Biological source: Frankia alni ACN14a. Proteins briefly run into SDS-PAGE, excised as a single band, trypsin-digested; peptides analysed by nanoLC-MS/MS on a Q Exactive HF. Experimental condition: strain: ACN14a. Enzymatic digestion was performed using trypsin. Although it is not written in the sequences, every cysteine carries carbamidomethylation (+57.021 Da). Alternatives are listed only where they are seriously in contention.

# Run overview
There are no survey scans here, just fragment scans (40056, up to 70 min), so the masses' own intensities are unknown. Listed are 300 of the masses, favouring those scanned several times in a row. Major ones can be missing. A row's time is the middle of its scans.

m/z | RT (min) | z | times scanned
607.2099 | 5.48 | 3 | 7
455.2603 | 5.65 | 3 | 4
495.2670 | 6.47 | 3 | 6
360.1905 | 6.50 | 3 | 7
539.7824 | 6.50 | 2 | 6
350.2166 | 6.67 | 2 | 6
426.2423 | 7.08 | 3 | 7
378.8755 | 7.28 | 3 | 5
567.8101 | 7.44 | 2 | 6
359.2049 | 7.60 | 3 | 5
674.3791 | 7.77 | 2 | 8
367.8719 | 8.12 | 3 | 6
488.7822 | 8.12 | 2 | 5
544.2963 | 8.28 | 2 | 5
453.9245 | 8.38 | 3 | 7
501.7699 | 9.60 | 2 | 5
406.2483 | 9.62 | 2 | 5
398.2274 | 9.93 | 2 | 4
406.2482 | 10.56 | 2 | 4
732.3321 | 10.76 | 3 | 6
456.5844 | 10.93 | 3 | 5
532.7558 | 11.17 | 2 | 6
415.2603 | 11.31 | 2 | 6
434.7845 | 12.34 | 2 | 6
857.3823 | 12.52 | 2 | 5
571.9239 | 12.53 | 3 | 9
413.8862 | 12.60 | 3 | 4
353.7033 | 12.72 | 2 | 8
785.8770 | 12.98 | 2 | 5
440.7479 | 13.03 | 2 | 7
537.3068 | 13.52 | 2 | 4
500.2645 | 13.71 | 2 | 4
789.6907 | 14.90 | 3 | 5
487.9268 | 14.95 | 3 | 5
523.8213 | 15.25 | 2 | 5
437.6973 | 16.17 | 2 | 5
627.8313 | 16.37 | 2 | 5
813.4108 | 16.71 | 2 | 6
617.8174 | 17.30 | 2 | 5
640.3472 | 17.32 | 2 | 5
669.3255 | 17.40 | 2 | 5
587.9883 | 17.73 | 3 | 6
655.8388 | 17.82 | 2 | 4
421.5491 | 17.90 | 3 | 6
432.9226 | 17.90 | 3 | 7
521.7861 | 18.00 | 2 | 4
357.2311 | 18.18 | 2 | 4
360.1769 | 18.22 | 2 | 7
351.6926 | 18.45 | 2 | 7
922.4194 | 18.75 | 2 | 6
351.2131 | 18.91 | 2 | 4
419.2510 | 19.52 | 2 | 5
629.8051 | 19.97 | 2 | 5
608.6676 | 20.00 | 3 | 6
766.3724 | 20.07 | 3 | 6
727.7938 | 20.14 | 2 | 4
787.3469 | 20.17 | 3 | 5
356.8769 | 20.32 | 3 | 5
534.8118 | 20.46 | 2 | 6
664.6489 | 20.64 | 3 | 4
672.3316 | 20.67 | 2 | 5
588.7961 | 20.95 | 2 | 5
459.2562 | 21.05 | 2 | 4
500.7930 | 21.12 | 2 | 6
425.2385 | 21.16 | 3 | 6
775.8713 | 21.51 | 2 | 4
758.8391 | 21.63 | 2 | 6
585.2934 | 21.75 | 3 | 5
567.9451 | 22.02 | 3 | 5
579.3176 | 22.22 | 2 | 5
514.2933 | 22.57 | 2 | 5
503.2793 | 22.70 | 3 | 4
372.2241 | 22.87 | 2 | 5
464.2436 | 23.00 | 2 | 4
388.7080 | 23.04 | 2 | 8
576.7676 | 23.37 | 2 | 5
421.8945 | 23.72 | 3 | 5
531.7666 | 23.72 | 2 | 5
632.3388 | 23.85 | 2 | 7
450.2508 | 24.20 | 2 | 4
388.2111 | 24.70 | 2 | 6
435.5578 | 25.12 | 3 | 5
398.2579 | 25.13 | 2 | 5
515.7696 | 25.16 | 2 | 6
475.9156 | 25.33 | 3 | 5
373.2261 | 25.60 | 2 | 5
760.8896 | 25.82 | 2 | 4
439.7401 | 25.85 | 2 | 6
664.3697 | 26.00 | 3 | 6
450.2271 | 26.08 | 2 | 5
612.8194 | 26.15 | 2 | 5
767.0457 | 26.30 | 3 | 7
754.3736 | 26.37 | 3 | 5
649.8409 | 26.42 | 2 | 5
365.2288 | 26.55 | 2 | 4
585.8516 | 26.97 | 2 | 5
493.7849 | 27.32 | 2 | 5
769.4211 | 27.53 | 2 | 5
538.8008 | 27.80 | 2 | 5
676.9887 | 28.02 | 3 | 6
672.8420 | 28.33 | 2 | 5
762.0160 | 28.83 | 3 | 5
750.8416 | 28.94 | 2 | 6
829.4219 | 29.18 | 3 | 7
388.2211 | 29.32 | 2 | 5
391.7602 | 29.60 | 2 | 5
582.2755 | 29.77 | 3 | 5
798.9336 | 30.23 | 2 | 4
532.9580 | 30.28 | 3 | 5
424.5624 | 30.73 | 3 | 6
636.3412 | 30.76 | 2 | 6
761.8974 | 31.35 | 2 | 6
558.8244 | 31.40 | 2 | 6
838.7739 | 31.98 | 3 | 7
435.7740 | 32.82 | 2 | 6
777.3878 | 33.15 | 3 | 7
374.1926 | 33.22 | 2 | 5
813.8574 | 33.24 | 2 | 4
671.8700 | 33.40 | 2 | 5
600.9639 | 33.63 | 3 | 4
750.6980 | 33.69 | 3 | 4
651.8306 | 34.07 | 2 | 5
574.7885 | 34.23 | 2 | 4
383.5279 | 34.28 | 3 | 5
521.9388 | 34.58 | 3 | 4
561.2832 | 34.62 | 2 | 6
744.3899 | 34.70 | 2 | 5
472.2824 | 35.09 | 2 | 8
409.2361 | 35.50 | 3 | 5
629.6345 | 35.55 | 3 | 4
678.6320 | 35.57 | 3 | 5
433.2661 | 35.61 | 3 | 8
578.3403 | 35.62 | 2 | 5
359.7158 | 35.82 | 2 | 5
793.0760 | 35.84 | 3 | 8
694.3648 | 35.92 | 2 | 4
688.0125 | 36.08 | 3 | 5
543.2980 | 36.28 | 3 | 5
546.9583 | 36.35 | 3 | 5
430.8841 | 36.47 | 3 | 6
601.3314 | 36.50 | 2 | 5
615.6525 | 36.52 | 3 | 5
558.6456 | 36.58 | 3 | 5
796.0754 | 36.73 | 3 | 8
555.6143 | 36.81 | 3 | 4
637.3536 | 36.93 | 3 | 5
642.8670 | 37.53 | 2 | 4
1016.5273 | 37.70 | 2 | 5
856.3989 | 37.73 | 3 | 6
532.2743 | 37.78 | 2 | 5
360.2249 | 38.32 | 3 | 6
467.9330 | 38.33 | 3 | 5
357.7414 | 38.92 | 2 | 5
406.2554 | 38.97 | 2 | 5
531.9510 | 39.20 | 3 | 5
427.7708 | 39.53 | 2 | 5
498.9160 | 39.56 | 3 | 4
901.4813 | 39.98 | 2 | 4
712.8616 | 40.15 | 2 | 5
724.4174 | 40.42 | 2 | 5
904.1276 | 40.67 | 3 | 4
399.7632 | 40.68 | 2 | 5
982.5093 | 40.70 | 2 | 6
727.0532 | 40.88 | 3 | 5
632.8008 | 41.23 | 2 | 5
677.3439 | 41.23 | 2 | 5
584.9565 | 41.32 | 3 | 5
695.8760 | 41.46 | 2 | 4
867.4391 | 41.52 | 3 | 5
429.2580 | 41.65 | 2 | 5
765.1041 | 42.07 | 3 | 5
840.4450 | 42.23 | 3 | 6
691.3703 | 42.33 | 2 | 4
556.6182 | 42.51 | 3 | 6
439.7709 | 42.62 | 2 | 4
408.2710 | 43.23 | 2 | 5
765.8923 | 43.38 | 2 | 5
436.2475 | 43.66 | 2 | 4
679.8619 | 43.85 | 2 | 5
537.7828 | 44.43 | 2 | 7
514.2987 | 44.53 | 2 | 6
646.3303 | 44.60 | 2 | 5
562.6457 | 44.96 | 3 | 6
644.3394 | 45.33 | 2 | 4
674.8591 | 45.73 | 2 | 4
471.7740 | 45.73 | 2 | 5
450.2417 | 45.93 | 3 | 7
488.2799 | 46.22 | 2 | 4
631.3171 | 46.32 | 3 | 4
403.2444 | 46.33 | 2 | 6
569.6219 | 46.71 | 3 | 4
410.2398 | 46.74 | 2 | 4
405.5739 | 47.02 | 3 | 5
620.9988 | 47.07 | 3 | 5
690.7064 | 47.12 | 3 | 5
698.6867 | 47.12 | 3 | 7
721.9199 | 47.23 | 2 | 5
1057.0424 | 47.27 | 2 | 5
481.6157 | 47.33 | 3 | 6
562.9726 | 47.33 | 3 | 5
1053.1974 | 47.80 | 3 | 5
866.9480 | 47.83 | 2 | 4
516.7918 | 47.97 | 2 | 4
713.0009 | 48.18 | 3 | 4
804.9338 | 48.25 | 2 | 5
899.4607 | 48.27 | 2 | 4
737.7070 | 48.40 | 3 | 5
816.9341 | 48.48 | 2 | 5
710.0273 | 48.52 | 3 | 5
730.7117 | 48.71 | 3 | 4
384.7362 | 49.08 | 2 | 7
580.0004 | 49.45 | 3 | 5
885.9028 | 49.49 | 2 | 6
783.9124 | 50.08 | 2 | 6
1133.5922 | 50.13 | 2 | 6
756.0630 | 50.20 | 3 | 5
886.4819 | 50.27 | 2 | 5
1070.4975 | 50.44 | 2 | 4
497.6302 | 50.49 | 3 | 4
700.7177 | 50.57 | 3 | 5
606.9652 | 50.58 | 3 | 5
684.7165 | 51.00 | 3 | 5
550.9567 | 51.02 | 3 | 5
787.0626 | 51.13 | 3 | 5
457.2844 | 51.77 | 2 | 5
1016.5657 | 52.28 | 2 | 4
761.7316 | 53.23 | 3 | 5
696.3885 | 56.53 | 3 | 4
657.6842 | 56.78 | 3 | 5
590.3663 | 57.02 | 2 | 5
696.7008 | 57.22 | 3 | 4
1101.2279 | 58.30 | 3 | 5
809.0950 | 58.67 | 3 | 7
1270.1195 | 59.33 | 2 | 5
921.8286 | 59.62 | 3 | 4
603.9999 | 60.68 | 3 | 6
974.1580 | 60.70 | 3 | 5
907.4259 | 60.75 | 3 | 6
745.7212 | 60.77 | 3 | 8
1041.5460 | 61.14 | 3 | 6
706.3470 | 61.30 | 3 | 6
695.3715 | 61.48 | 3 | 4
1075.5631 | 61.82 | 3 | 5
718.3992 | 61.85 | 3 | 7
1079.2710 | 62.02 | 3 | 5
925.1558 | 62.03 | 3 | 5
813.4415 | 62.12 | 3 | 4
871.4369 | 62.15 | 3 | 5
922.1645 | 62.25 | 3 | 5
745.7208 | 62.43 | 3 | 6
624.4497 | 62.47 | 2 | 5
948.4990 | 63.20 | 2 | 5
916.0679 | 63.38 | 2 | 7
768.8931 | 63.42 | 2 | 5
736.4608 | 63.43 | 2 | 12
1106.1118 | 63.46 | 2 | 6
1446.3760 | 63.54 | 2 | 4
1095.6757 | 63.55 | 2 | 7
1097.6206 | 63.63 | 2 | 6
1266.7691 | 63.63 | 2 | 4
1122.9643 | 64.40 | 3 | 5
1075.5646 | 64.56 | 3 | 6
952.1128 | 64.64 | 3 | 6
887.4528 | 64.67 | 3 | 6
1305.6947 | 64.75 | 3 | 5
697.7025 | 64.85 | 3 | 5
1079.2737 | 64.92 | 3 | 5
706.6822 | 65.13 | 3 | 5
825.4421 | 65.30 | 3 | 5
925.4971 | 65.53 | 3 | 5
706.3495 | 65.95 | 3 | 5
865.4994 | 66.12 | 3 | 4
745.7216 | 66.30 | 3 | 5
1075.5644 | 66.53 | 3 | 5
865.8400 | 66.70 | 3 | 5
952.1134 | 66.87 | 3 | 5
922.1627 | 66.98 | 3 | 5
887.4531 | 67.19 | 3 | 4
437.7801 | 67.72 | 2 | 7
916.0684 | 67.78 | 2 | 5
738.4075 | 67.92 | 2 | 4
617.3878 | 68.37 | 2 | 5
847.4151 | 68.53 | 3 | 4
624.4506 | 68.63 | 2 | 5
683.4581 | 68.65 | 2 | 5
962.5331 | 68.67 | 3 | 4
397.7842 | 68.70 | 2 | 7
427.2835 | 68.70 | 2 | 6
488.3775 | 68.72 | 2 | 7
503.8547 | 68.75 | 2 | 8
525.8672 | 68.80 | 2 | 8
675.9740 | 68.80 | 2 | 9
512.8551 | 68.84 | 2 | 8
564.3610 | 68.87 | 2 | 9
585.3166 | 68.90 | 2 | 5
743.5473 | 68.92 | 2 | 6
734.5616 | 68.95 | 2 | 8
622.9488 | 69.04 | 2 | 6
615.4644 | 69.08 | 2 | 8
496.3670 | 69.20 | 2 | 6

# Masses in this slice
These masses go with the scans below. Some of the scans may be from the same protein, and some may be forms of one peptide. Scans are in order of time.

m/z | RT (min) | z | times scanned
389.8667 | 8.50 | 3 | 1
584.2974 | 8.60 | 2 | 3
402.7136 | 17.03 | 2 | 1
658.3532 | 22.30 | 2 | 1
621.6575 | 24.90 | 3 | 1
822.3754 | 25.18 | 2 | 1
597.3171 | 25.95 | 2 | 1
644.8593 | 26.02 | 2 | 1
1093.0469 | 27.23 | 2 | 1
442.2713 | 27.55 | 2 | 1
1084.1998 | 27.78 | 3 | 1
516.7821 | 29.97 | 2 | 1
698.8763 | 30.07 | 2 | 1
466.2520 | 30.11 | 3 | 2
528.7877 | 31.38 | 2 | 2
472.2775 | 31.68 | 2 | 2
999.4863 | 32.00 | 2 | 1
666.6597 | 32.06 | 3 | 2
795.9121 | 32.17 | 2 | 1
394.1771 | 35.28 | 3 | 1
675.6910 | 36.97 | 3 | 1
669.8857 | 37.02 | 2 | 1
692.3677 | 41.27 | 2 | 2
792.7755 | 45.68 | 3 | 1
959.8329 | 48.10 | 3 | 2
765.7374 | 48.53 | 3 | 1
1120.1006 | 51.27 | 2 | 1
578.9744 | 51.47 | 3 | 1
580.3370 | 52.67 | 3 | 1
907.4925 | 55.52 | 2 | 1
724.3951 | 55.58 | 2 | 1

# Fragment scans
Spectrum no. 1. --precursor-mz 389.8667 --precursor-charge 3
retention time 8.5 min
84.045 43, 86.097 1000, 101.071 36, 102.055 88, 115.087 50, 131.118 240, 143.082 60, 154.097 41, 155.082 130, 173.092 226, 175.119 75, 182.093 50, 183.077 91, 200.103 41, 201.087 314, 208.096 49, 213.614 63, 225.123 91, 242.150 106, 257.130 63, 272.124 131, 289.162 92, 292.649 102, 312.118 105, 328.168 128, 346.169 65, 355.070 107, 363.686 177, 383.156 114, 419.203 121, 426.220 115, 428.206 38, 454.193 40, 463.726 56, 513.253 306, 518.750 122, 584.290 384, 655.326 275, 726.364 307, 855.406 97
Likeliest peptide: IQAEAAASHNR
ID confidence: very high
Alternatives: nothing close
Identified fragments: imm E-H2O 84.045, imm L/I 86.097, imm Q 101.071, imm E 102.055, internal AA-CO 115.087, internal AA 143.082, internal AE-CO 173.092, y1 175.119, internal AE-H2O 183.077, internal QA 200.103, internal AE 201.087, y3^2 213.614, b2-NH3 225.123, b2 242.150, y4^2 257.130, internal AEA 272.124, y2 289.162, y5^2 292.649, y6^2 328.168, y7^2 363.686, y8-H2O^2 419.203, y3 426.220, y8^2 428.206, y9^2 463.726, y4 513.253, y10-H2O^2 518.750, y5 584.290, y6 655.326, y7 726.364, y8 855.406

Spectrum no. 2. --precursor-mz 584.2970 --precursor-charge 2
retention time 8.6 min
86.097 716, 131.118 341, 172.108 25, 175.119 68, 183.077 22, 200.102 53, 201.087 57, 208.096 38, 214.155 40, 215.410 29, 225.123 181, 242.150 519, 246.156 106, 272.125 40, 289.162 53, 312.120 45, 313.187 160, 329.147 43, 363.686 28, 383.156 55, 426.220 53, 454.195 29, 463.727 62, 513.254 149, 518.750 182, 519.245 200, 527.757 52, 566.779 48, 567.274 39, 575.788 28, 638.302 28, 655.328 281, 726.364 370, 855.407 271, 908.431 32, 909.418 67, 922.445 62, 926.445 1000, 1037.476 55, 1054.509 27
The same neutral mass as scan 1, in a different charge state and at about the same time. The peaks in common include that scan's y1, y2, y3, y4, y7, y7^2, y8 and y9^2.
Likeliest peptide: IQAEAAASHNR
ID confidence: very high
Alternatives: nothing close
Identified fragments: imm L/I 86.097, internal QA-CO 172.108, y1 175.119, internal AE-H2O 183.077, internal QA 200.102, internal AE 201.087, a2 214.155, b2-NH3 225.123, b2 242.150, internal AEA 272.125, y2 289.162, b3 313.187, internal QAE 329.147, y7^2 363.686, y3 426.220, y9^2 463.727, y4 513.254, y10-H2O^2 518.750, y10-NH3^2 519.245, y10^2 527.757, b6-NH3 567.274, precursor-NH3^2 575.788, y7 726.364, y8 855.407, y9-H2O 908.431, y9-NH3 909.418, y9 926.445, y10-NH3 1037.476, y10 1054.509

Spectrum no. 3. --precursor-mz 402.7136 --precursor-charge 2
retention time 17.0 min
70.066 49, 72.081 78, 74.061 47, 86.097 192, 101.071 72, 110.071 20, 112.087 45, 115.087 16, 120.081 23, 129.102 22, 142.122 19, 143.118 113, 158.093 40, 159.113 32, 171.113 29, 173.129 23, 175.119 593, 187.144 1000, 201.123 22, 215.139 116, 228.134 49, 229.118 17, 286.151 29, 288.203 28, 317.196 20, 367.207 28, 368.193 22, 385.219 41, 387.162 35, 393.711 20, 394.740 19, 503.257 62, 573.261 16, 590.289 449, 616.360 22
Likeliest peptide: TLSVNDR
ID confidence: high
Alternatives: nothing close
Identified fragments: imm V 72.081, a1 74.061, imm L/I 86.097, imm R-NH3 112.087, y1-NH3 158.093, internal LS-CO 173.129, y1 175.119, a2 187.144, internal LS 201.123, b2 215.139, y3-NH3 387.162, precursor-H2O^2 393.711, y4 503.257, y5-NH3 573.261, y5 590.289

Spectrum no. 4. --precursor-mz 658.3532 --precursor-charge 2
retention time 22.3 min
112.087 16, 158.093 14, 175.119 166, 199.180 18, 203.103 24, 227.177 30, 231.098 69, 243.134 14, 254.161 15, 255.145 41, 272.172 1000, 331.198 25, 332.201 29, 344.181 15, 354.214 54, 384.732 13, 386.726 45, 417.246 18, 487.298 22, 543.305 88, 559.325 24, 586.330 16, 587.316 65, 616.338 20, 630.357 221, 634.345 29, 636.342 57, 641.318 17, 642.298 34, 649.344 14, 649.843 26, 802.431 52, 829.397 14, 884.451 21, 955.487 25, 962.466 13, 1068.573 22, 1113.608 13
Likeliest peptide: TELAEREAQLR
ID confidence: very high
Alternatives: nothing close
Identified fragments: imm R-NH3 112.087, y1-NH3 158.093, y1 175.119, a2 203.103, b2 231.098, b3 344.181, y6^2 386.726, y4 487.298, y9^2 543.305, y5 616.338, precursor-H2O^2 649.344, precursor-NH3^2 649.843, b7 829.397, y7-NH3 884.451, y8-NH3 955.487, y9-NH3 1068.573

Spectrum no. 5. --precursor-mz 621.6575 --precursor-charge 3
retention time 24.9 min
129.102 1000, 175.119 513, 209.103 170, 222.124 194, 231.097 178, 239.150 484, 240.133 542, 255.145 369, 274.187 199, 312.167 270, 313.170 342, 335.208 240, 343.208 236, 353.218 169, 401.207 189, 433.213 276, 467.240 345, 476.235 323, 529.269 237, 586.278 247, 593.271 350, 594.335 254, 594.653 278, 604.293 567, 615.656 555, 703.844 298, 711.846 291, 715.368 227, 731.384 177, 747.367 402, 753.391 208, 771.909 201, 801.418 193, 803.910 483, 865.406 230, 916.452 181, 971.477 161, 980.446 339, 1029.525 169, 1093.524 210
Likeliest peptide: QKLATEVLDGSKAEM[Oxidation]AR
ID confidence: very high
Alternatives: nothing close
Identified fragments: y1 175.119, b2-H2O 239.150, b2-NH3 240.133, b3-NH3 353.218, y8^2 433.213, y5-CH4SO 529.269, y5 593.271, precursor-H2O^3 615.656, y13^2 711.846, y14-CH4SO^2 715.368, y14^2 747.367, y15-CH4SO^2 771.909, y8-CH4SO 801.418, y15^2 803.910, y9-CH4SO 916.452, y9 980.446, y10-CH4SO 1029.525, y10 1093.524

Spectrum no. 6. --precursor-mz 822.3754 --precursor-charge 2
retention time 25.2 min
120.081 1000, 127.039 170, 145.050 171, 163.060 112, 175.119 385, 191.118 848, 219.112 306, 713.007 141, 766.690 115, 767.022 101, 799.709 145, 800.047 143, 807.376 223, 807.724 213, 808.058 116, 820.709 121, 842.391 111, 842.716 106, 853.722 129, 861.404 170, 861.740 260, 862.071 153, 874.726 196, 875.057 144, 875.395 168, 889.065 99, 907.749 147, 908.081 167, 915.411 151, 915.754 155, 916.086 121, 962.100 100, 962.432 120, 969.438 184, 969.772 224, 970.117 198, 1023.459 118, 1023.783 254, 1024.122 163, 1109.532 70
Likeliest peptide: no confident match

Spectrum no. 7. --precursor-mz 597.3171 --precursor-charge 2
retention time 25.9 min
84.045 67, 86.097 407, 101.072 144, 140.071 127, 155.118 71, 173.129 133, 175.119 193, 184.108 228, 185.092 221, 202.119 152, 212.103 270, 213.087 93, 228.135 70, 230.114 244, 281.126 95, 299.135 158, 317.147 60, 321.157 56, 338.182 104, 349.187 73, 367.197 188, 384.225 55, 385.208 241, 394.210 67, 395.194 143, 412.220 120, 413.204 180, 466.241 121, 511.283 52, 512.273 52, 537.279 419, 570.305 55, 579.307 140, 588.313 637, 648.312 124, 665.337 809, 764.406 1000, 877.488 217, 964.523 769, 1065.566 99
Likeliest peptide: QTSIVQAQYR
ID confidence: very high
Alternatives: nothing close
Identified fragments: imm Q-NH3 84.045, imm L/I 86.097, a1 101.072, y1 175.119, a2 202.119, b2-H2O 212.103, b2-NH3 213.087, internal VQ 228.135, b2 230.114, b3-H2O 299.135, b3 317.147, y2-NH3 321.157, y2 338.182, b4-H2O 412.220, b4-NH3 413.204, y3 466.241, b5-H2O 511.283, b5-NH3 512.273, y4 537.279, precursor-H2O^2 588.313, y5-NH3 648.312, y5 665.337, y6 764.406, y7 877.488, y8 964.523, y9 1065.566

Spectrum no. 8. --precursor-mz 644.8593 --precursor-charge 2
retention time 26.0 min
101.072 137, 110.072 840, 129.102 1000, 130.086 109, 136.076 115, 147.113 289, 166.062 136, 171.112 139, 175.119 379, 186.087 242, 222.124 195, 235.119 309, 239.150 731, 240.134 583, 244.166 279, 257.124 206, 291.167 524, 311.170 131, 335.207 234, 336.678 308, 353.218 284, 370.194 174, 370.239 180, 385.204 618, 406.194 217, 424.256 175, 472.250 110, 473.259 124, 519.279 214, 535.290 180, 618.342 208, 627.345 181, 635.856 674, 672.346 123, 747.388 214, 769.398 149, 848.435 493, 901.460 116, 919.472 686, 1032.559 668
Likeliest peptide: QKLATEVLDGSK
ID confidence: very high
Alternatives: nothing close
Identified fragments: a1 101.072, y1-H2O 129.102, y1-NH3 130.086, y1 147.113, b2-H2O 239.150, b2-NH3 240.134, y3 291.167, b3-NH3 353.218, y4 406.194, b4-NH3 424.256, y5 519.279, y6 618.342, precursor-H2O^2 635.856, y7 747.388, y8 848.435, y9-H2O 901.460, y9 919.472, y10 1032.559

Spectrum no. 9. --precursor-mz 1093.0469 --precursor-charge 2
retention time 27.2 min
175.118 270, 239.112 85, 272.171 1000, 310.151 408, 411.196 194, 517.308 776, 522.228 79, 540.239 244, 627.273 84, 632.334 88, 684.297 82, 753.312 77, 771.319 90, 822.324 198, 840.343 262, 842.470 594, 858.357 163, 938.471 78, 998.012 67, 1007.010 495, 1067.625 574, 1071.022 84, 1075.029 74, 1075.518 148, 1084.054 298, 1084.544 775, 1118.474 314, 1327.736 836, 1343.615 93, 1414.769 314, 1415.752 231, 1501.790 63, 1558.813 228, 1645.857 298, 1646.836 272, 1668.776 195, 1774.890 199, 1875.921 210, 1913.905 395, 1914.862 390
Likeliest peptide: TAHTESGSSPYPKPIDVATAR
ID confidence: very high
Alternatives: nothing close
Identified fragments: y1 175.118, internal HT 239.112, b3 310.151, b4 411.196, y5 517.308, b5-H2O 522.228, b5 540.239, b6 627.273, y6 632.334, b7 684.297, b8-H2O 753.312, b8 771.319, b9-H2O 840.343, y8 842.470, b9 858.357, y18^2 938.471, y19-H2O^2 998.012, y19^2 1007.010, y10 1067.625, precursor-H2O^2 1084.054, precursor-NH3^2 1084.544, b11 1118.474, y12 1327.736, b13 1343.615, y13 1414.769, y14 1501.790, y15 1558.813, y16 1645.857, b16 1668.776, y17 1774.890, y18 1875.921

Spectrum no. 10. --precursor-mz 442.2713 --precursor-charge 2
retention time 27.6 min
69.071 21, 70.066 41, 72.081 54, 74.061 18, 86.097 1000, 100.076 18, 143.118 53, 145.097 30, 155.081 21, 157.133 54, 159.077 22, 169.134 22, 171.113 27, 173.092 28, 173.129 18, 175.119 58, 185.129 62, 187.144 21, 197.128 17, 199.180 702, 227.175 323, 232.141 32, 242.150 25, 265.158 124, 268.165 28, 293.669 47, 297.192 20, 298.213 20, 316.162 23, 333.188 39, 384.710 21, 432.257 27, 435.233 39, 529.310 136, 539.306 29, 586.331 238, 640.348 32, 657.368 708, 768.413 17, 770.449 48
Likeliest peptide: ILAGPVTGR
ID confidence: very high
Alternatives: nothing close
Identified fragments: imm P 70.066, imm V 72.081, imm T 74.061, imm L/I 86.097, internal GP 155.081, internal LA-CO 157.133, internal TG 159.077, internal PV-CO 169.134, y1 175.119, internal LA 185.129, internal PV 197.128, a2 199.180, b2 227.175, y2 232.141, internal LAG 242.150, y5^2 265.158, y6^2 293.669, b3 298.213, y3-NH3 316.162, y3 333.188, y4 432.257, y5 529.310, y6 586.331, y7-NH3 640.348, y7 657.368, y8 770.449

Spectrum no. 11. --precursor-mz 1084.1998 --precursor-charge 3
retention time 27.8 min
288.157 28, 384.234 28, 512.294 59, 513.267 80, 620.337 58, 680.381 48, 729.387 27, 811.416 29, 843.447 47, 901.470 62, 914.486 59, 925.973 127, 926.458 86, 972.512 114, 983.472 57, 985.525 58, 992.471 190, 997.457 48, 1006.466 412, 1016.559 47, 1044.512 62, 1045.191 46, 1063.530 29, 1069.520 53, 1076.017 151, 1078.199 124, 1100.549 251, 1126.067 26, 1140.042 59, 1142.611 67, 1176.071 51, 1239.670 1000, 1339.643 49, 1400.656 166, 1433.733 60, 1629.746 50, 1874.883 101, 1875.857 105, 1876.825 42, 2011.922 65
Likeliest peptide: AGVRQPAYAADGQDTGASTGHPGIATARPVQET
ID confidence: very high
Alternatives: nothing close
Identified fragments: b4 384.234, b5 512.294, y12^2 620.337, b7 680.381, y6 729.387, y16^2 811.416, b8 843.447, y8 901.470, b9 914.486, y19^2 925.973, y9 972.512, y20^2 983.472, b10 985.525, b21-H2O^2 997.457, b21^2 1006.466, y22^2 1076.017, precursor-H2O^3 1078.199, b11 1100.549, b24^2 1140.042, y11 1142.611, y12 1239.670, b28^2 1339.643, b14 1400.656, y14 1433.733, b17 1629.746, b20 1874.883, b21 2011.922

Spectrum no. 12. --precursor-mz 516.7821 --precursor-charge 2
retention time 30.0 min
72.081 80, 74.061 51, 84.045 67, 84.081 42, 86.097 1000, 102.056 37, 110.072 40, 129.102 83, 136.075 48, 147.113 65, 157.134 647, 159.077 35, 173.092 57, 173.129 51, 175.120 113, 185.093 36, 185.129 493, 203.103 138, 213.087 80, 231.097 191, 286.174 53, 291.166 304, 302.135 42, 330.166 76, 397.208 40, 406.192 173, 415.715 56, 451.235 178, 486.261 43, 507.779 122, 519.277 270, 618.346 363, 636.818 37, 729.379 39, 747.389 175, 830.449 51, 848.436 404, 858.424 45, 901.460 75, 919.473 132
Against scan 8, the neutral mass is about 256.15 Da lighter. Shared peaks include scan 8's y1, y3, y4, y5, y6, y7, y8 and y9.
Likeliest peptide: LATEVLDGSK
ID confidence: very high
Alternatives: nothing close
Identified fragments: imm V 72.081, imm T 74.061, imm E-H2O 84.045, imm K-NH3 84.081, imm L/I 86.097, imm E 102.056, y1-H2O 129.102, y1 147.113, a2 157.134, internal AT 173.092, b2 185.129, internal TE-CO 203.103, internal TE-H2O 213.087, internal TE 231.097, b3 286.174, y3 291.166, internal ATE 302.135, internal TEV 330.166, b4-H2O 397.208, y4 406.192, y8-H2O^2 415.715, y9-H2O^2 451.235, precursor-H2O^2 507.779, y5 519.277, y6 618.346, y7-H2O 729.379, y7 747.389, y8 848.436, y9-H2O 901.460, y9 919.473

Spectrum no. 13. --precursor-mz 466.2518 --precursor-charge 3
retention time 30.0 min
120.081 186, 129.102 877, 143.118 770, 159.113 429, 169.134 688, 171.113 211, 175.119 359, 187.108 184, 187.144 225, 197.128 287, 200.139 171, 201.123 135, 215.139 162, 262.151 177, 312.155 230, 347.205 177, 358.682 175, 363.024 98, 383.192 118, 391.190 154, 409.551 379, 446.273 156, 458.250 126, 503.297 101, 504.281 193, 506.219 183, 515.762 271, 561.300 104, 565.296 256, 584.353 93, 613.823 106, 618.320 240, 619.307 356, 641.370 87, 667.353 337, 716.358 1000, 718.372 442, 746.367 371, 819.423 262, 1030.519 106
Likeliest peptide: GIPVDAKPLDESR
ID confidence: very high
Alternatives: nothing close
Identified fragments: a2 143.118, internal PV-CO 169.134, b2 171.113, y1 175.119, internal PV 197.128, internal AK 200.139, y2 262.151, internal PVD 312.155, y6^2 358.682, internal PVDA 383.192, y3 391.190, y11^3 409.551, b9^2 446.273, y8^2 458.250, y4 506.219, y9^2 515.762, y10^2 565.296, y11^2 613.823, y5 619.307, y6 716.358, y9 1030.519

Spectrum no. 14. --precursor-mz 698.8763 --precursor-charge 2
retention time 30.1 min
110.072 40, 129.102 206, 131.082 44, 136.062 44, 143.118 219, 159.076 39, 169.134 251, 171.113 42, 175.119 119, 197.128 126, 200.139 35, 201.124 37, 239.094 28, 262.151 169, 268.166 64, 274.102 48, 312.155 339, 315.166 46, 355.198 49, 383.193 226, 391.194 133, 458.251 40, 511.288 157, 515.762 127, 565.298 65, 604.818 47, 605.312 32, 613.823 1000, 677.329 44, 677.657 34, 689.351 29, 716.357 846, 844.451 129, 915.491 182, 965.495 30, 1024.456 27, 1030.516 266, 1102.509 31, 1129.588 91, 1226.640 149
The same neutral mass as scan 13, in a different charge state and at about the same time. Recurring here: scan 13's y2, y3, y6, y8^2, y9, y9^2, y10^2 and y11^2.
Likeliest peptide: GIPVDAKPLDESR
ID confidence: very high
Alternatives: nothing close
Identified fragments: a2 143.118, internal PV-CO 169.134, b2 171.113, y1 175.119, internal PV 197.128, internal AK 200.139, y2 262.151, b3 268.166, internal PVD 312.155, internal DAK 315.166, internal PVDA 383.193, y3 391.194, y8^2 458.251, internal PVDAK 511.288, y9^2 515.762, y10^2 565.298, y11-H2O^2 604.818, y11-NH3^2 605.312, y11^2 613.823, y6 716.357, y7 844.451, y8 915.491, y9 1030.516, y10 1129.588, y11 1226.640

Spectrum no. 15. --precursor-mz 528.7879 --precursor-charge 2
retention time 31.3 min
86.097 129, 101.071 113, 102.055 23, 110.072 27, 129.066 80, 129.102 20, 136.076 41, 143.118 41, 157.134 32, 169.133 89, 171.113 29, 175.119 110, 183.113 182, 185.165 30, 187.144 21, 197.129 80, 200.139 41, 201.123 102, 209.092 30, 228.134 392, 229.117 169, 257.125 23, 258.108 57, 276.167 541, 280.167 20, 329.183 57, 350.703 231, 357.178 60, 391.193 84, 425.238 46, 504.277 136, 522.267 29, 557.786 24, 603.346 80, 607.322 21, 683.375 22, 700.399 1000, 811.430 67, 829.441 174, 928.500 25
Likeliest peptide: GAVEPVLDTR
ID confidence: very high
Alternatives: nothing close
Identified fragments: imm L/I 86.097, a2 101.071, imm E 102.055, b2 129.066, internal AV-CO 143.118, internal PV-CO 169.133, internal AV 171.113, y1 175.119, internal PV 197.129, a3 200.139, internal VE-CO 201.123, b3 228.134, internal VE 229.117, y2 276.167, a4 329.183, y6^2 350.703, b4 357.178, y3 391.193, internal VEPV 425.238, y4 504.277, y5 603.346, y6-NH3 683.375, y6 700.399, y7-H2O 811.430, y7 829.441

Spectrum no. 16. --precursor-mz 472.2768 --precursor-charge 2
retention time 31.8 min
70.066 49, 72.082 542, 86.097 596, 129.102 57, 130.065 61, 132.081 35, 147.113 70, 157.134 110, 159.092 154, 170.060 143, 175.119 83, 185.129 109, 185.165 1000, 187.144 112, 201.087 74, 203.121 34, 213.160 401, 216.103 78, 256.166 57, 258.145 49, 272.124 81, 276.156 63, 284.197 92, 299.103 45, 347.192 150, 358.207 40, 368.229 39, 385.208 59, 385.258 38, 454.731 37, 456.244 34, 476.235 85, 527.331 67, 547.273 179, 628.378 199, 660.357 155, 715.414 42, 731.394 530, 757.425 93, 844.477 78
Likeliest peptide: VLALAEAEK
ID confidence: very high
Alternatives: nothing close
Identified fragments: imm V 72.082, imm L/I 86.097, y1-H2O 129.102, y1 147.113, internal LA-CO 157.134, internal LA 185.129, a2 185.165, internal AE 201.087, b2 213.160, internal ALA 256.166, y2-H2O 258.145, internal AEA 272.124, y2 276.156, b3 284.197, y3 347.192, internal ALAE 385.208, y4 476.235, y5 547.273, y6 660.357, y7 731.394, y8 844.477

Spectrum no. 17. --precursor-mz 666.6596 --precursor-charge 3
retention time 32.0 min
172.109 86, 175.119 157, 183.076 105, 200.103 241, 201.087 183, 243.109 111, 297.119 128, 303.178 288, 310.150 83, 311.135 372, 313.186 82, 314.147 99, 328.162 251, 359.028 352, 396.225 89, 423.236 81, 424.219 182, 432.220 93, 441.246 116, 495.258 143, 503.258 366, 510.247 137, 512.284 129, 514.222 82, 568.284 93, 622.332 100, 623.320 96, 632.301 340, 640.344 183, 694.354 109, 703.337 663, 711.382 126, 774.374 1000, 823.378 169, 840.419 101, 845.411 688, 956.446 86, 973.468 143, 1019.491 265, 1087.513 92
Likeliest peptide: QAQIAQAEANQAAAEAEQR
ID confidence: very high
Alternatives: nothing close
Identified fragments: a2 172.109, y1 175.119, b2-NH3 183.076, b2 200.103, internal AE 201.087, internal NQ 243.109, y2 303.178, b3-H2O 310.150, b3-NH3 311.135, internal AQI 313.186, internal ANQ 314.147, b3 328.162, b4-H2O 423.236, b4-NH3 424.219, y3 432.220, b4 441.246, b5-NH3 495.258, y4 503.258, b5 512.284, b6-H2O 622.332, b6-NH3 623.320, y5 632.301, b6 640.344, b7-NH3 694.354, y6 703.337, b7 711.382, y7 774.374, b8 840.419, y8 845.411, y9-NH3 956.446, y9 973.468, y10 1087.513

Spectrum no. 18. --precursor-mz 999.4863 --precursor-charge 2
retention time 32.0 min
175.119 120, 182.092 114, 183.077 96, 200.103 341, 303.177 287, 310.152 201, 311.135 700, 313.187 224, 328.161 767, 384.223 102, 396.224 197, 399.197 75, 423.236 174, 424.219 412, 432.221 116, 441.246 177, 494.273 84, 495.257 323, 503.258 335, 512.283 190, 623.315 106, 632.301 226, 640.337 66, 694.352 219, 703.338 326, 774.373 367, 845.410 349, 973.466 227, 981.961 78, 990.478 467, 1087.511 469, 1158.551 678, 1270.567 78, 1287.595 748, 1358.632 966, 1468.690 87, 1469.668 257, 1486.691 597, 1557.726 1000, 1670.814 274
The same neutral mass as scan 17, in a different charge state and at about the same time. The peaks in common include that scan's y3, y4, y5, y6, y7, y8, y9 and y10.
Likeliest peptide: QAQIAQAEANQAAAEAEQR
ID confidence: very high
Alternatives: nothing close
Identified fragments: y1 175.119, b2-H2O 182.092, b2-NH3 183.077, b2 200.103, y2 303.177, b3-H2O 310.152, b3-NH3 311.135, internal AQI 313.187, b3 328.161, internal AQIA 384.223, b4-H2O 423.236, b4-NH3 424.219, y3 432.221, b4 441.246, b5-H2O 494.273, b5-NH3 495.257, y4 503.258, b5 512.283, b6-NH3 623.315, y5 632.301, b6 640.337, b7-NH3 694.352, y6 703.338, y7 774.373, y8 845.410, y9 973.466, precursor-H2O^2 990.478, y10 1087.511, y11 1158.551, y12-NH3 1270.567, y12 1287.595, y13 1358.632, y14-H2O 1468.690, y14-NH3 1469.668, y14 1486.691, y15 1557.726, y16 1670.814

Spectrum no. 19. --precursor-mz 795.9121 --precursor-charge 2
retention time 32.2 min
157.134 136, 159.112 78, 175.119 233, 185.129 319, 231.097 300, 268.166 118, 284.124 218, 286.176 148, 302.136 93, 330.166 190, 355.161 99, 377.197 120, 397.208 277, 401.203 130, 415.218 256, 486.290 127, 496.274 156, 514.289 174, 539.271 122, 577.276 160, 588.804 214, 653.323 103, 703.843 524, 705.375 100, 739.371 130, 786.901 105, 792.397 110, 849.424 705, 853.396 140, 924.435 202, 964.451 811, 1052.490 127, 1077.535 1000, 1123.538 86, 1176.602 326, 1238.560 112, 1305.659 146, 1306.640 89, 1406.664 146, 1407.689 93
Relative to scan 12, the neutral mass is about 558.26 Da heavier. Recurring here: that scan's b2 and b3. Moved by the same mass: scan 12's y1 to 705.375 (y6 here), y3 to 849.424 (y8 here), y4 to 964.451 (y9 here), y5 to 1077.535 (y10 here), y6 to 1176.602 (y11 here).
Likeliest peptide: LATEVLDGSKAEMAR
ID confidence: very high
Alternatives: nothing close
Identified fragments: a2 157.134, y1 175.119, b2 185.129, internal TE 231.097, b3-H2O 268.166, internal ATE-H2O 284.124, b3 286.176, internal ATE 302.136, internal TEV 330.166, y3 377.197, b4-H2O 397.208, internal ATEV 401.203, b4 415.218, a5 486.290, b5-H2O 496.274, b5 514.289, y10^2 539.271, y5 577.276, y11^2 588.804, y12^2 653.323, y13^2 703.843, y6 705.375, y14^2 739.371, precursor-H2O^2 786.901, y7 792.397, y8 849.424, y9 964.451, y10 1077.535, y11 1176.602, y12 1305.659
Probable second peptide in the scan: SVPADAQACGNTFVR [z=2] - y7 853.396, y8 924.435, y9 1052.490, y11 1238.560

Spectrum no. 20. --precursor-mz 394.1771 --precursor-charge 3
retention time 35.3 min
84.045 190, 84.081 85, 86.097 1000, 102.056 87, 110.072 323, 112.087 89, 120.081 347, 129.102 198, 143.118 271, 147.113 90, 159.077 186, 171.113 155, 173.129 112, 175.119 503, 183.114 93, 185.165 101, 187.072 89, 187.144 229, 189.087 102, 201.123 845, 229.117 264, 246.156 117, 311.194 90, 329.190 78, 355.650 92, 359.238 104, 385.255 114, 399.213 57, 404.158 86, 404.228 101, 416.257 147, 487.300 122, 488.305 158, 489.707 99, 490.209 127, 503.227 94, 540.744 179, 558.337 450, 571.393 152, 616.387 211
Likeliest peptide: no reliable match

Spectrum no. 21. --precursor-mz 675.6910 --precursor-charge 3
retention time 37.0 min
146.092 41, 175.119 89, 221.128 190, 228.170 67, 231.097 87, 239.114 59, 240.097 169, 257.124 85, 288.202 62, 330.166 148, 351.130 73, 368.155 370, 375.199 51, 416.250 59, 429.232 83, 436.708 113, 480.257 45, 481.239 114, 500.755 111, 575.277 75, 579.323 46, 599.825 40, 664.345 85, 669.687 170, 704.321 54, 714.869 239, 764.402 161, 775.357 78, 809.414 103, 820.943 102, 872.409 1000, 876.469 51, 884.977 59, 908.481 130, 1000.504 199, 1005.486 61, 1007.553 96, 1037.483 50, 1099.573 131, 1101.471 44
Likeliest peptide: QQQLVTEVVKPAEAEAER
ID confidence: very high
Alternatives: nothing close
Identified fragments: y1 175.119, internal VK 228.170, internal TE 231.097, b2-H2O 239.114, b2-NH3 240.097, b2 257.124, internal VTE 330.166, b3-NH3 368.155, y3 375.199, internal VTEV 429.232, y8^2 436.708, b4-H2O 480.257, b4-NH3 481.239, y9^2 500.755, y5 575.277, b5-H2O 579.323, y11^2 599.825, y12^2 664.345, precursor-H2O^3 669.687, y6 704.321, y13^2 714.869, y14^2 764.402, y7 775.357, b7-H2O 809.414, y15^2 820.943, y8 872.409, y16-NH3^2 876.469, y16^2 884.977, b8-H2O 908.481, y9 1000.504, b9-H2O 1007.553, y10 1099.573

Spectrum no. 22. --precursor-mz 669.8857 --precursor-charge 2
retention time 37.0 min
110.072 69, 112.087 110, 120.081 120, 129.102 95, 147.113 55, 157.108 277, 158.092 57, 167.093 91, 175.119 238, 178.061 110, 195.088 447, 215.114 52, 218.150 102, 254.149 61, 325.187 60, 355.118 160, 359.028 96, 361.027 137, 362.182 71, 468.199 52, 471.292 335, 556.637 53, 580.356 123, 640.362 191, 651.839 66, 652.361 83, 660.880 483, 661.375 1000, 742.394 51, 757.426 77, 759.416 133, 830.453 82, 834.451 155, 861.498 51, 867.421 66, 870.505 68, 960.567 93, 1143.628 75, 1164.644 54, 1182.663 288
Likeliest peptide: RPAAIAPPSVFGR
ID confidence: very high
Alternatives: nothing close
Identified fragments: imm R-NH3 112.087, imm F 120.081, y1-H2O 157.108, y1-NH3 158.092, y1 175.119, y2-NH3 215.114, y3-NH3 362.182, b6 580.356, precursor-H2O^2 660.880, precursor-NH3^2 661.375, y7-NH3 742.394, y7 759.416, y8 830.453, b9 861.498, b10 960.567, b12 1164.644, y12 1182.663

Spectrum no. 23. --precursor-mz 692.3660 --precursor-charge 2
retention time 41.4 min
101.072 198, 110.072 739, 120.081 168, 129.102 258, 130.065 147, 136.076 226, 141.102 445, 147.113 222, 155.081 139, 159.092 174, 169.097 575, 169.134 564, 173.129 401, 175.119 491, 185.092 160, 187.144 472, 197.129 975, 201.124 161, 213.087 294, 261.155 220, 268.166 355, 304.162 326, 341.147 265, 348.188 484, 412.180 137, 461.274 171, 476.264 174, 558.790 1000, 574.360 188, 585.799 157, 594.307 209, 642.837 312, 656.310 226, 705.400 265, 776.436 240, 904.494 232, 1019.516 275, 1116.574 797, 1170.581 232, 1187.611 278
Likeliest peptide: VPAPDQAMLISGGK
ID confidence: very high
Alternatives: nothing close
Identified fragments: imm Q 101.072, y1-H2O 129.102, internal PA-CO 141.102, y1 147.113, internal PA 169.097, a2 169.134, internal IS-CO 173.129, internal PD-CO 185.092, b2 197.129, internal IS 201.124, internal PD 213.087, y3 261.155, b3 268.166, internal PDQ 341.147, y4 348.188, y5 461.274, y11^2 558.790, y6 574.360, y12-NH3^2 585.799, y12^2 594.307, y13^2 642.837, internal PDQAML 656.310, y7 705.400, y8 776.436, y9 904.494, y10 1019.516, y11 1116.574, y12-NH3 1170.581, y12 1187.611

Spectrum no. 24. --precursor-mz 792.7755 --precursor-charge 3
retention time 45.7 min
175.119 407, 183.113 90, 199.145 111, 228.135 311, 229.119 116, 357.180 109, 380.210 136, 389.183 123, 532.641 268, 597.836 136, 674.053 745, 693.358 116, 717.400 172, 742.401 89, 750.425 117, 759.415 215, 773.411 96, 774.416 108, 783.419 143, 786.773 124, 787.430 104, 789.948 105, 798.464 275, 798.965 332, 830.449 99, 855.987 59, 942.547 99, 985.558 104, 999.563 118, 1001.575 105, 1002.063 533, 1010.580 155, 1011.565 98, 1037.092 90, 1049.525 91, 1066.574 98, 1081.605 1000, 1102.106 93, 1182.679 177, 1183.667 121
Against scan 22, this peptide measures about 1037.55 Da heavier. Shared peaks include scan 22's y1, y7, y8 and y12.
Likeliest peptide: GAVEPVLDTRRPAAIAPPSVFGR
ID confidence: high
Alternatives: nothing close
Identified fragments: y1 175.119, b3 228.135, internal VE 229.119, b4 357.180, y7^2 380.210, b11^2 597.836, b14^2 717.400, y7 759.415, precursor-H2O^3 786.773, y15-NH3^2 789.948, y15^2 798.464, y15^2 iso1 798.965, y8 830.449, y16^2 855.987, b20^2 999.563, y19-H2O^2 1001.575, y19-NH3^2 1002.063, y19^2 1010.580, y12 1182.679

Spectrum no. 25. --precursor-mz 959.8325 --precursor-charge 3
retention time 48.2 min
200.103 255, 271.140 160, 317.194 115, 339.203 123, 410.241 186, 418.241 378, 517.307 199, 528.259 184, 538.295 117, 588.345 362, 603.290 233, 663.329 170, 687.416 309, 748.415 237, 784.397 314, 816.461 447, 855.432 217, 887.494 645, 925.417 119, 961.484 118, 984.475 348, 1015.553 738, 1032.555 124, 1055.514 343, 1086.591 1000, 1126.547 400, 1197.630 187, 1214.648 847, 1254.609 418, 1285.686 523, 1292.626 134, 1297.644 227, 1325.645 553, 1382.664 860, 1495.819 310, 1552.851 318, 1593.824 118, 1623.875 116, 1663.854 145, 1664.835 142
Likeliest peptide: AEIDRAQAEAAQAGPLAQAQAEVAVTAAR
ID confidence: very high
Alternatives: nothing close
Identified fragments: internal AQ 200.103, internal AQA 271.140, y3 317.194, internal AGPL 339.203, internal PLAQ 410.241, y4 418.241, y5 517.307, b10^2 528.259, y6 588.345, b13^2 663.329, y7 687.416, y15^2 748.415, b7 784.397, y8 816.461, b8 855.432, y9 887.494, b9 984.475, y10 1015.553, b10 1055.514, y11 1086.591, b11 1126.547, y12-NH3 1197.630, y12 1214.648, b12 1254.609, y13 1285.686, a13 1297.644, b13 1325.645, b14 1382.664, y15 1495.819, y16 1552.851, y17 1623.875, b17 1663.854

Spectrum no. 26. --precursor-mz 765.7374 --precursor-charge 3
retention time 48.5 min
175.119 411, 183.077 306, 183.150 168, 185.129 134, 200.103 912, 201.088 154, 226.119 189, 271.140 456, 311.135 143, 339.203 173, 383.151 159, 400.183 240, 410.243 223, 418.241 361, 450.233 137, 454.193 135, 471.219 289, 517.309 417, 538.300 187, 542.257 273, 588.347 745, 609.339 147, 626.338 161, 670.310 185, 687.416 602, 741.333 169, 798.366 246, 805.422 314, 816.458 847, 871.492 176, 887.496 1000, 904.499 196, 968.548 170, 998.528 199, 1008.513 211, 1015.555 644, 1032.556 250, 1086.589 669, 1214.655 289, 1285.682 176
Likeliest peptide: AQAEAAQAGPLAQAQAEVAVTAAR picked at isotope +2
ID confidence: very high
Alternatives: nothing close
Identified fragments: y1 175.119, b2-NH3 183.077, internal LA 185.129, b2 200.103, internal AE 201.088, internal AGP 226.119, b3 271.140, internal AGPL 339.203, b4 400.183, internal PLAQ 410.243, y4 418.241, b5-NH3 454.193, b5 471.219, y5 517.309, b6 542.257, y6 588.347, internal PLAQAQ 609.339, b7 670.310, y7 687.416, y8 816.458, y9 887.496, y10-NH3 998.528, b11 1008.513, y10 1015.555, y11 1086.589, y12 1214.655, y13 1285.682

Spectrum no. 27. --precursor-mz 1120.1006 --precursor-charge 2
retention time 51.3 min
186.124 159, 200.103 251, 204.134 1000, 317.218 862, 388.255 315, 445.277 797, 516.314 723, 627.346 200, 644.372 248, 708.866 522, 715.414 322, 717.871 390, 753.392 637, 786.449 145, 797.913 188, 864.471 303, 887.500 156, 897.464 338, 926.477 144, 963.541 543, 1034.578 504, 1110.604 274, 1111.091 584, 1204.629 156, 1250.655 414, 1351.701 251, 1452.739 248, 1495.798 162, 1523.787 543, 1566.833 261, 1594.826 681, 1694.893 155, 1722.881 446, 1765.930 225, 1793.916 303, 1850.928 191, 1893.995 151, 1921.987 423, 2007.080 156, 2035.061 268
Likeliest peptide: not identified

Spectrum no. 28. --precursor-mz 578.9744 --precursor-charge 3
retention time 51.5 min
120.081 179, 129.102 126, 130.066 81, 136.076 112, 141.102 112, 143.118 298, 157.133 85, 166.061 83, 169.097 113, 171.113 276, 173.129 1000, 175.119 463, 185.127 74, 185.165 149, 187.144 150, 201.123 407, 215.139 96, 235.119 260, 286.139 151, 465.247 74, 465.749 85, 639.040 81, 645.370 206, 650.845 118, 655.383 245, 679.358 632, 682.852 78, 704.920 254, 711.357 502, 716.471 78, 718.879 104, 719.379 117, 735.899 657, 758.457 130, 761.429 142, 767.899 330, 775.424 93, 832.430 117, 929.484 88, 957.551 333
Likeliest peptide: SIIGSM[Oxidation]TVEEIIRDR
ID confidence: high
Alternatives: nothing close
Identified fragments: a2 173.129, y1 175.119, b2 201.123, y11-CH4SO^2 650.845, y5-NH3 655.383, y12-CH4SO^2 679.358, y11^2 682.852, y12^2 711.357, y13-CH4SO^2 735.899, y13^2 767.899

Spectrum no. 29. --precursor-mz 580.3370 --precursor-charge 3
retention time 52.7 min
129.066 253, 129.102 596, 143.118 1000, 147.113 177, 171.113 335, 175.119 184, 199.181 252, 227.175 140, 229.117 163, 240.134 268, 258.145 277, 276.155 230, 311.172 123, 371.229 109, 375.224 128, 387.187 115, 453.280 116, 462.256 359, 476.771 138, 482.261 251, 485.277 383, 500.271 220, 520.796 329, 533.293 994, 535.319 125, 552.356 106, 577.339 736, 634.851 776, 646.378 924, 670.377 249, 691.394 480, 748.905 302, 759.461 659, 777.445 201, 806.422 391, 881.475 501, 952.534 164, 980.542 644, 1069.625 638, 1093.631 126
Likeliest peptide: GLEEKLPGGVLLASVEK
ID confidence: very high
Alternatives: nothing close
Identified fragments: y1-H2O 129.102, a2 143.118, y1 147.113, b2 171.113, internal LL-CO 199.181, internal LL 227.175, internal VE 229.117, y2-H2O 258.145, y2 276.155, internal PGGV 311.172, y7-H2O^2 371.229, y3 375.224, internal EEK 387.187, y4 462.256, b10-NH3^2 482.261, internal LEEK 500.271, y5 533.293, y11^2 535.319, y6 646.378, b6 670.377, y7 759.461, b9 881.475, b10 980.542, y11 1069.625, b11 1093.631

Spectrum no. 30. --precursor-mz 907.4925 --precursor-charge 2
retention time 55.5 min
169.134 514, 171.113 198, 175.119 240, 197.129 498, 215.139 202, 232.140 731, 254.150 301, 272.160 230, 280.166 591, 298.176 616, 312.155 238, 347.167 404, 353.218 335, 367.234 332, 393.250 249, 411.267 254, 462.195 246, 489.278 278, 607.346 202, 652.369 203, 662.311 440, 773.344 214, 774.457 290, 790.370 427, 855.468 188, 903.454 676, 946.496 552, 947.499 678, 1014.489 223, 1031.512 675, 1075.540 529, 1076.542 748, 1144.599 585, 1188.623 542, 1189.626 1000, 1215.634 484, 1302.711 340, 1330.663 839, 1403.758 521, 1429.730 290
Likeliest peptide: IGLTVDALQIQSIDDGR
ID confidence: high
Alternatives: nothing close
Identified fragments: b2 171.113, y1 175.119, internal LT-H2O 197.129, internal LT 215.139, y2 232.140, internal GLT-H2O 254.150, internal GLT 272.160, y3 347.167, b4-H2O 367.234, y4 462.195, b7-H2O 652.369, y6 662.311, y7-NH3 773.344, y7 790.370, y8 903.454, y9-NH3 1014.489, y9 1031.512, y10 1144.599, y11 1215.634, y12 1330.663, y13 1429.730
Probable second peptide in the scan: DVPVTIIEGDSVVGGISR [z=2] - b3 312.155, y5 489.278, y10 946.496, y11 1075.540, y12 1188.623

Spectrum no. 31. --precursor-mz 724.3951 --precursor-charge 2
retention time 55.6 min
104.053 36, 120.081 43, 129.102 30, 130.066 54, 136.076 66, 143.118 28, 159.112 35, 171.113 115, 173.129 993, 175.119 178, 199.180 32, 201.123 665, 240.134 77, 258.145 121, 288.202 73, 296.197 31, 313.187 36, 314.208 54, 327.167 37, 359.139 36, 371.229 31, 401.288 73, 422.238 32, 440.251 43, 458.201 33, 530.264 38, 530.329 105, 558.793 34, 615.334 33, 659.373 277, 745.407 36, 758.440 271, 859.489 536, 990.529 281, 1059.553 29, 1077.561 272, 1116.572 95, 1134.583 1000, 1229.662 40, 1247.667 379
Likeliest peptide: SIIGSMTVEEIIR
ID confidence: very high
Alternatives: nothing close
Identified fragments: imm M 104.053, internal IG-CO 143.118, internal IG 171.113, a2 173.129, y1 175.119, b2 201.123, internal IGS-H2O 240.134, internal IGS 258.145, y2 288.202, b3-H2O 296.197, b3 314.208, b4 371.229, y3 401.288, b5-H2O 440.251, y4 530.329, y10-H2O^2 558.793, y11-H2O^2 615.334, y5 659.373, y6 758.440, y7 859.489, y8 990.529, y9-H2O 1059.553, y9 1077.561, y10-H2O 1116.572, y10 1134.583, y11-H2O 1229.662, y11 1247.667

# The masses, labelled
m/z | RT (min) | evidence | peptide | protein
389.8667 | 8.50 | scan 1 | IQAEAAASHNR | Membrane protein (Partial) putative signaling pathway G-protein coupled receptor protein (Q0RTA5)
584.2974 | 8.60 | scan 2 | IQAEAAASHNR | Membrane protein (Partial) putative signaling pathway G-protein coupled receptor protein (Q0RTA5)
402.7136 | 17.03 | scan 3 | TLSVNDR | nuoB
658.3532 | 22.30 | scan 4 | TELAEREAQLR | Membrane protein (Partial) putative signaling pathway G-protein coupled receptor protein (Q0RTA5)
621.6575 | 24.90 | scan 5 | QKLATEVLDGSKAEM[Oxidation]AR | Membrane protein (Partial) putative signaling pathway G-protein coupled receptor protein (Q0RTA5)
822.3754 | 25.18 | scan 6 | unknown | -
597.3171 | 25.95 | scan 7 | QTSIVQAQYR | Membrane protein (Partial) putative signaling pathway G-protein coupled receptor protein (Q0RTA5)
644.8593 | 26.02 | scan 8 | QKLATEVLDGSK | Membrane protein (Partial) putative signaling pathway G-protein coupled receptor protein (Q0RTA5)
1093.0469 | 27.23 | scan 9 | TAHTESGSSPYPKPIDVATAR | nuoB
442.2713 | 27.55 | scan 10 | ILAGPVTGR | nuoB
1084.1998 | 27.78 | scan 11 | AGVRQPAYAADGQDTGASTGHPGIATARPVQET | Membrane protein (Partial) putative signaling pathway G-protein coupled receptor protein (Q0RTA5)
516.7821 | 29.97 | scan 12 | LATEVLDGSK | Membrane protein (Partial) putative signaling pathway G-protein coupled receptor protein (Q0RTA5)
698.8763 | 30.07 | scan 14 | GIPVDAKPLDESR | nuoB
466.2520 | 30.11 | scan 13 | GIPVDAKPLDESR | nuoB
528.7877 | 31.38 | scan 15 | GAVEPVLDTR | nuoB
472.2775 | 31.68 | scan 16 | VLALAEAEK | Membrane protein (Partial) putative signaling pathway G-protein coupled receptor protein (Q0RTA5)
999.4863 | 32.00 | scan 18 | QAQIAQAEANQAAAEAEQR | Membrane protein (Partial) putative signaling pathway G-protein coupled receptor protein (Q0RTA5)
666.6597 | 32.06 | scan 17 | QAQIAQAEANQAAAEAEQR | Membrane protein (Partial) putative signaling pathway G-protein coupled receptor protein (Q0RTA5)
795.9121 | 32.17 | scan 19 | LATEVLDGSKAEMAR | Membrane protein (Partial) putative signaling pathway G-protein coupled receptor protein (Q0RTA5)
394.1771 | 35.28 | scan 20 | unknown | -
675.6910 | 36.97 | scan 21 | QQQLVTEVVKPAEAEAER | Membrane protein (Partial) putative signaling pathway G-protein coupled receptor protein (Q0RTA5)
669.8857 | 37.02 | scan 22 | RPAAIAPPSVFGR | nuoB
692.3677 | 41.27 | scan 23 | VPAPDQAMLISGGK | Membrane protein (Partial) putative signaling pathway G-protein coupled receptor protein (Q0RTA5)
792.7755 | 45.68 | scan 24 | GAVEPVLDTRRPAAIAPPSVFGR | nuoB
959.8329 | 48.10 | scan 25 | AEIDRAQAEAAQAGPLAQAQAEVAVTAAR | Membrane protein (Partial) putative signaling pathway G-protein coupled receptor protein (Q0RTA5)
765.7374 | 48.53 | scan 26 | AQAEAAQAGPLAQAQAEVAVTAAR picked at isotope +2 | Membrane protein (Partial) putative signaling pathway G-protein coupled receptor protein (Q0RTA5)
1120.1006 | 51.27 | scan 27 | unknown | -
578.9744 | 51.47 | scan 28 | SIIGSM[Oxidation]TVEEIIRDR | Membrane protein (Partial) putative signaling pathway G-protein coupled receptor protein (Q0RTA5)
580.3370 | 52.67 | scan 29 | GLEEKLPGGVLLASVEK | nuoB
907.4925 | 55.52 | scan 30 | IGLTVDALQIQSIDDGR | Membrane protein (Partial) putative signaling pathway G-protein coupled receptor protein (Q0RTA5)
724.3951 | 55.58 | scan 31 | SIIGSMTVEEIIR | Membrane protein (Partial) putative signaling pathway G-protein coupled receptor protein (Q0RTA5)

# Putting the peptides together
- Scans 1, 2, 4, 5, 7, 8, 11, 12, 16, 17, 18, 19, 21, 23, 25, 26, 28, 30 and 31: 17 peptides of Membrane protein (Partial) putative signaling pathway G-protein coupled receptor protein (FRAAL0521, Q0RTA5). These scans cover residues 6-19, 112-160, 178-196, 207-274, 277-285, 288-298 and 354-386 of its 386 residues.
- Scans 3, 9, 10, 13, 14, 15, 22, 24 and 29: 8 peptides of NADH-quinone oxidoreductase subunit B (nuoB, Q0RRW7). These scans cover residues 2-18, 150-179, 191-197, 213-235 and 238-250 of its 281 residues.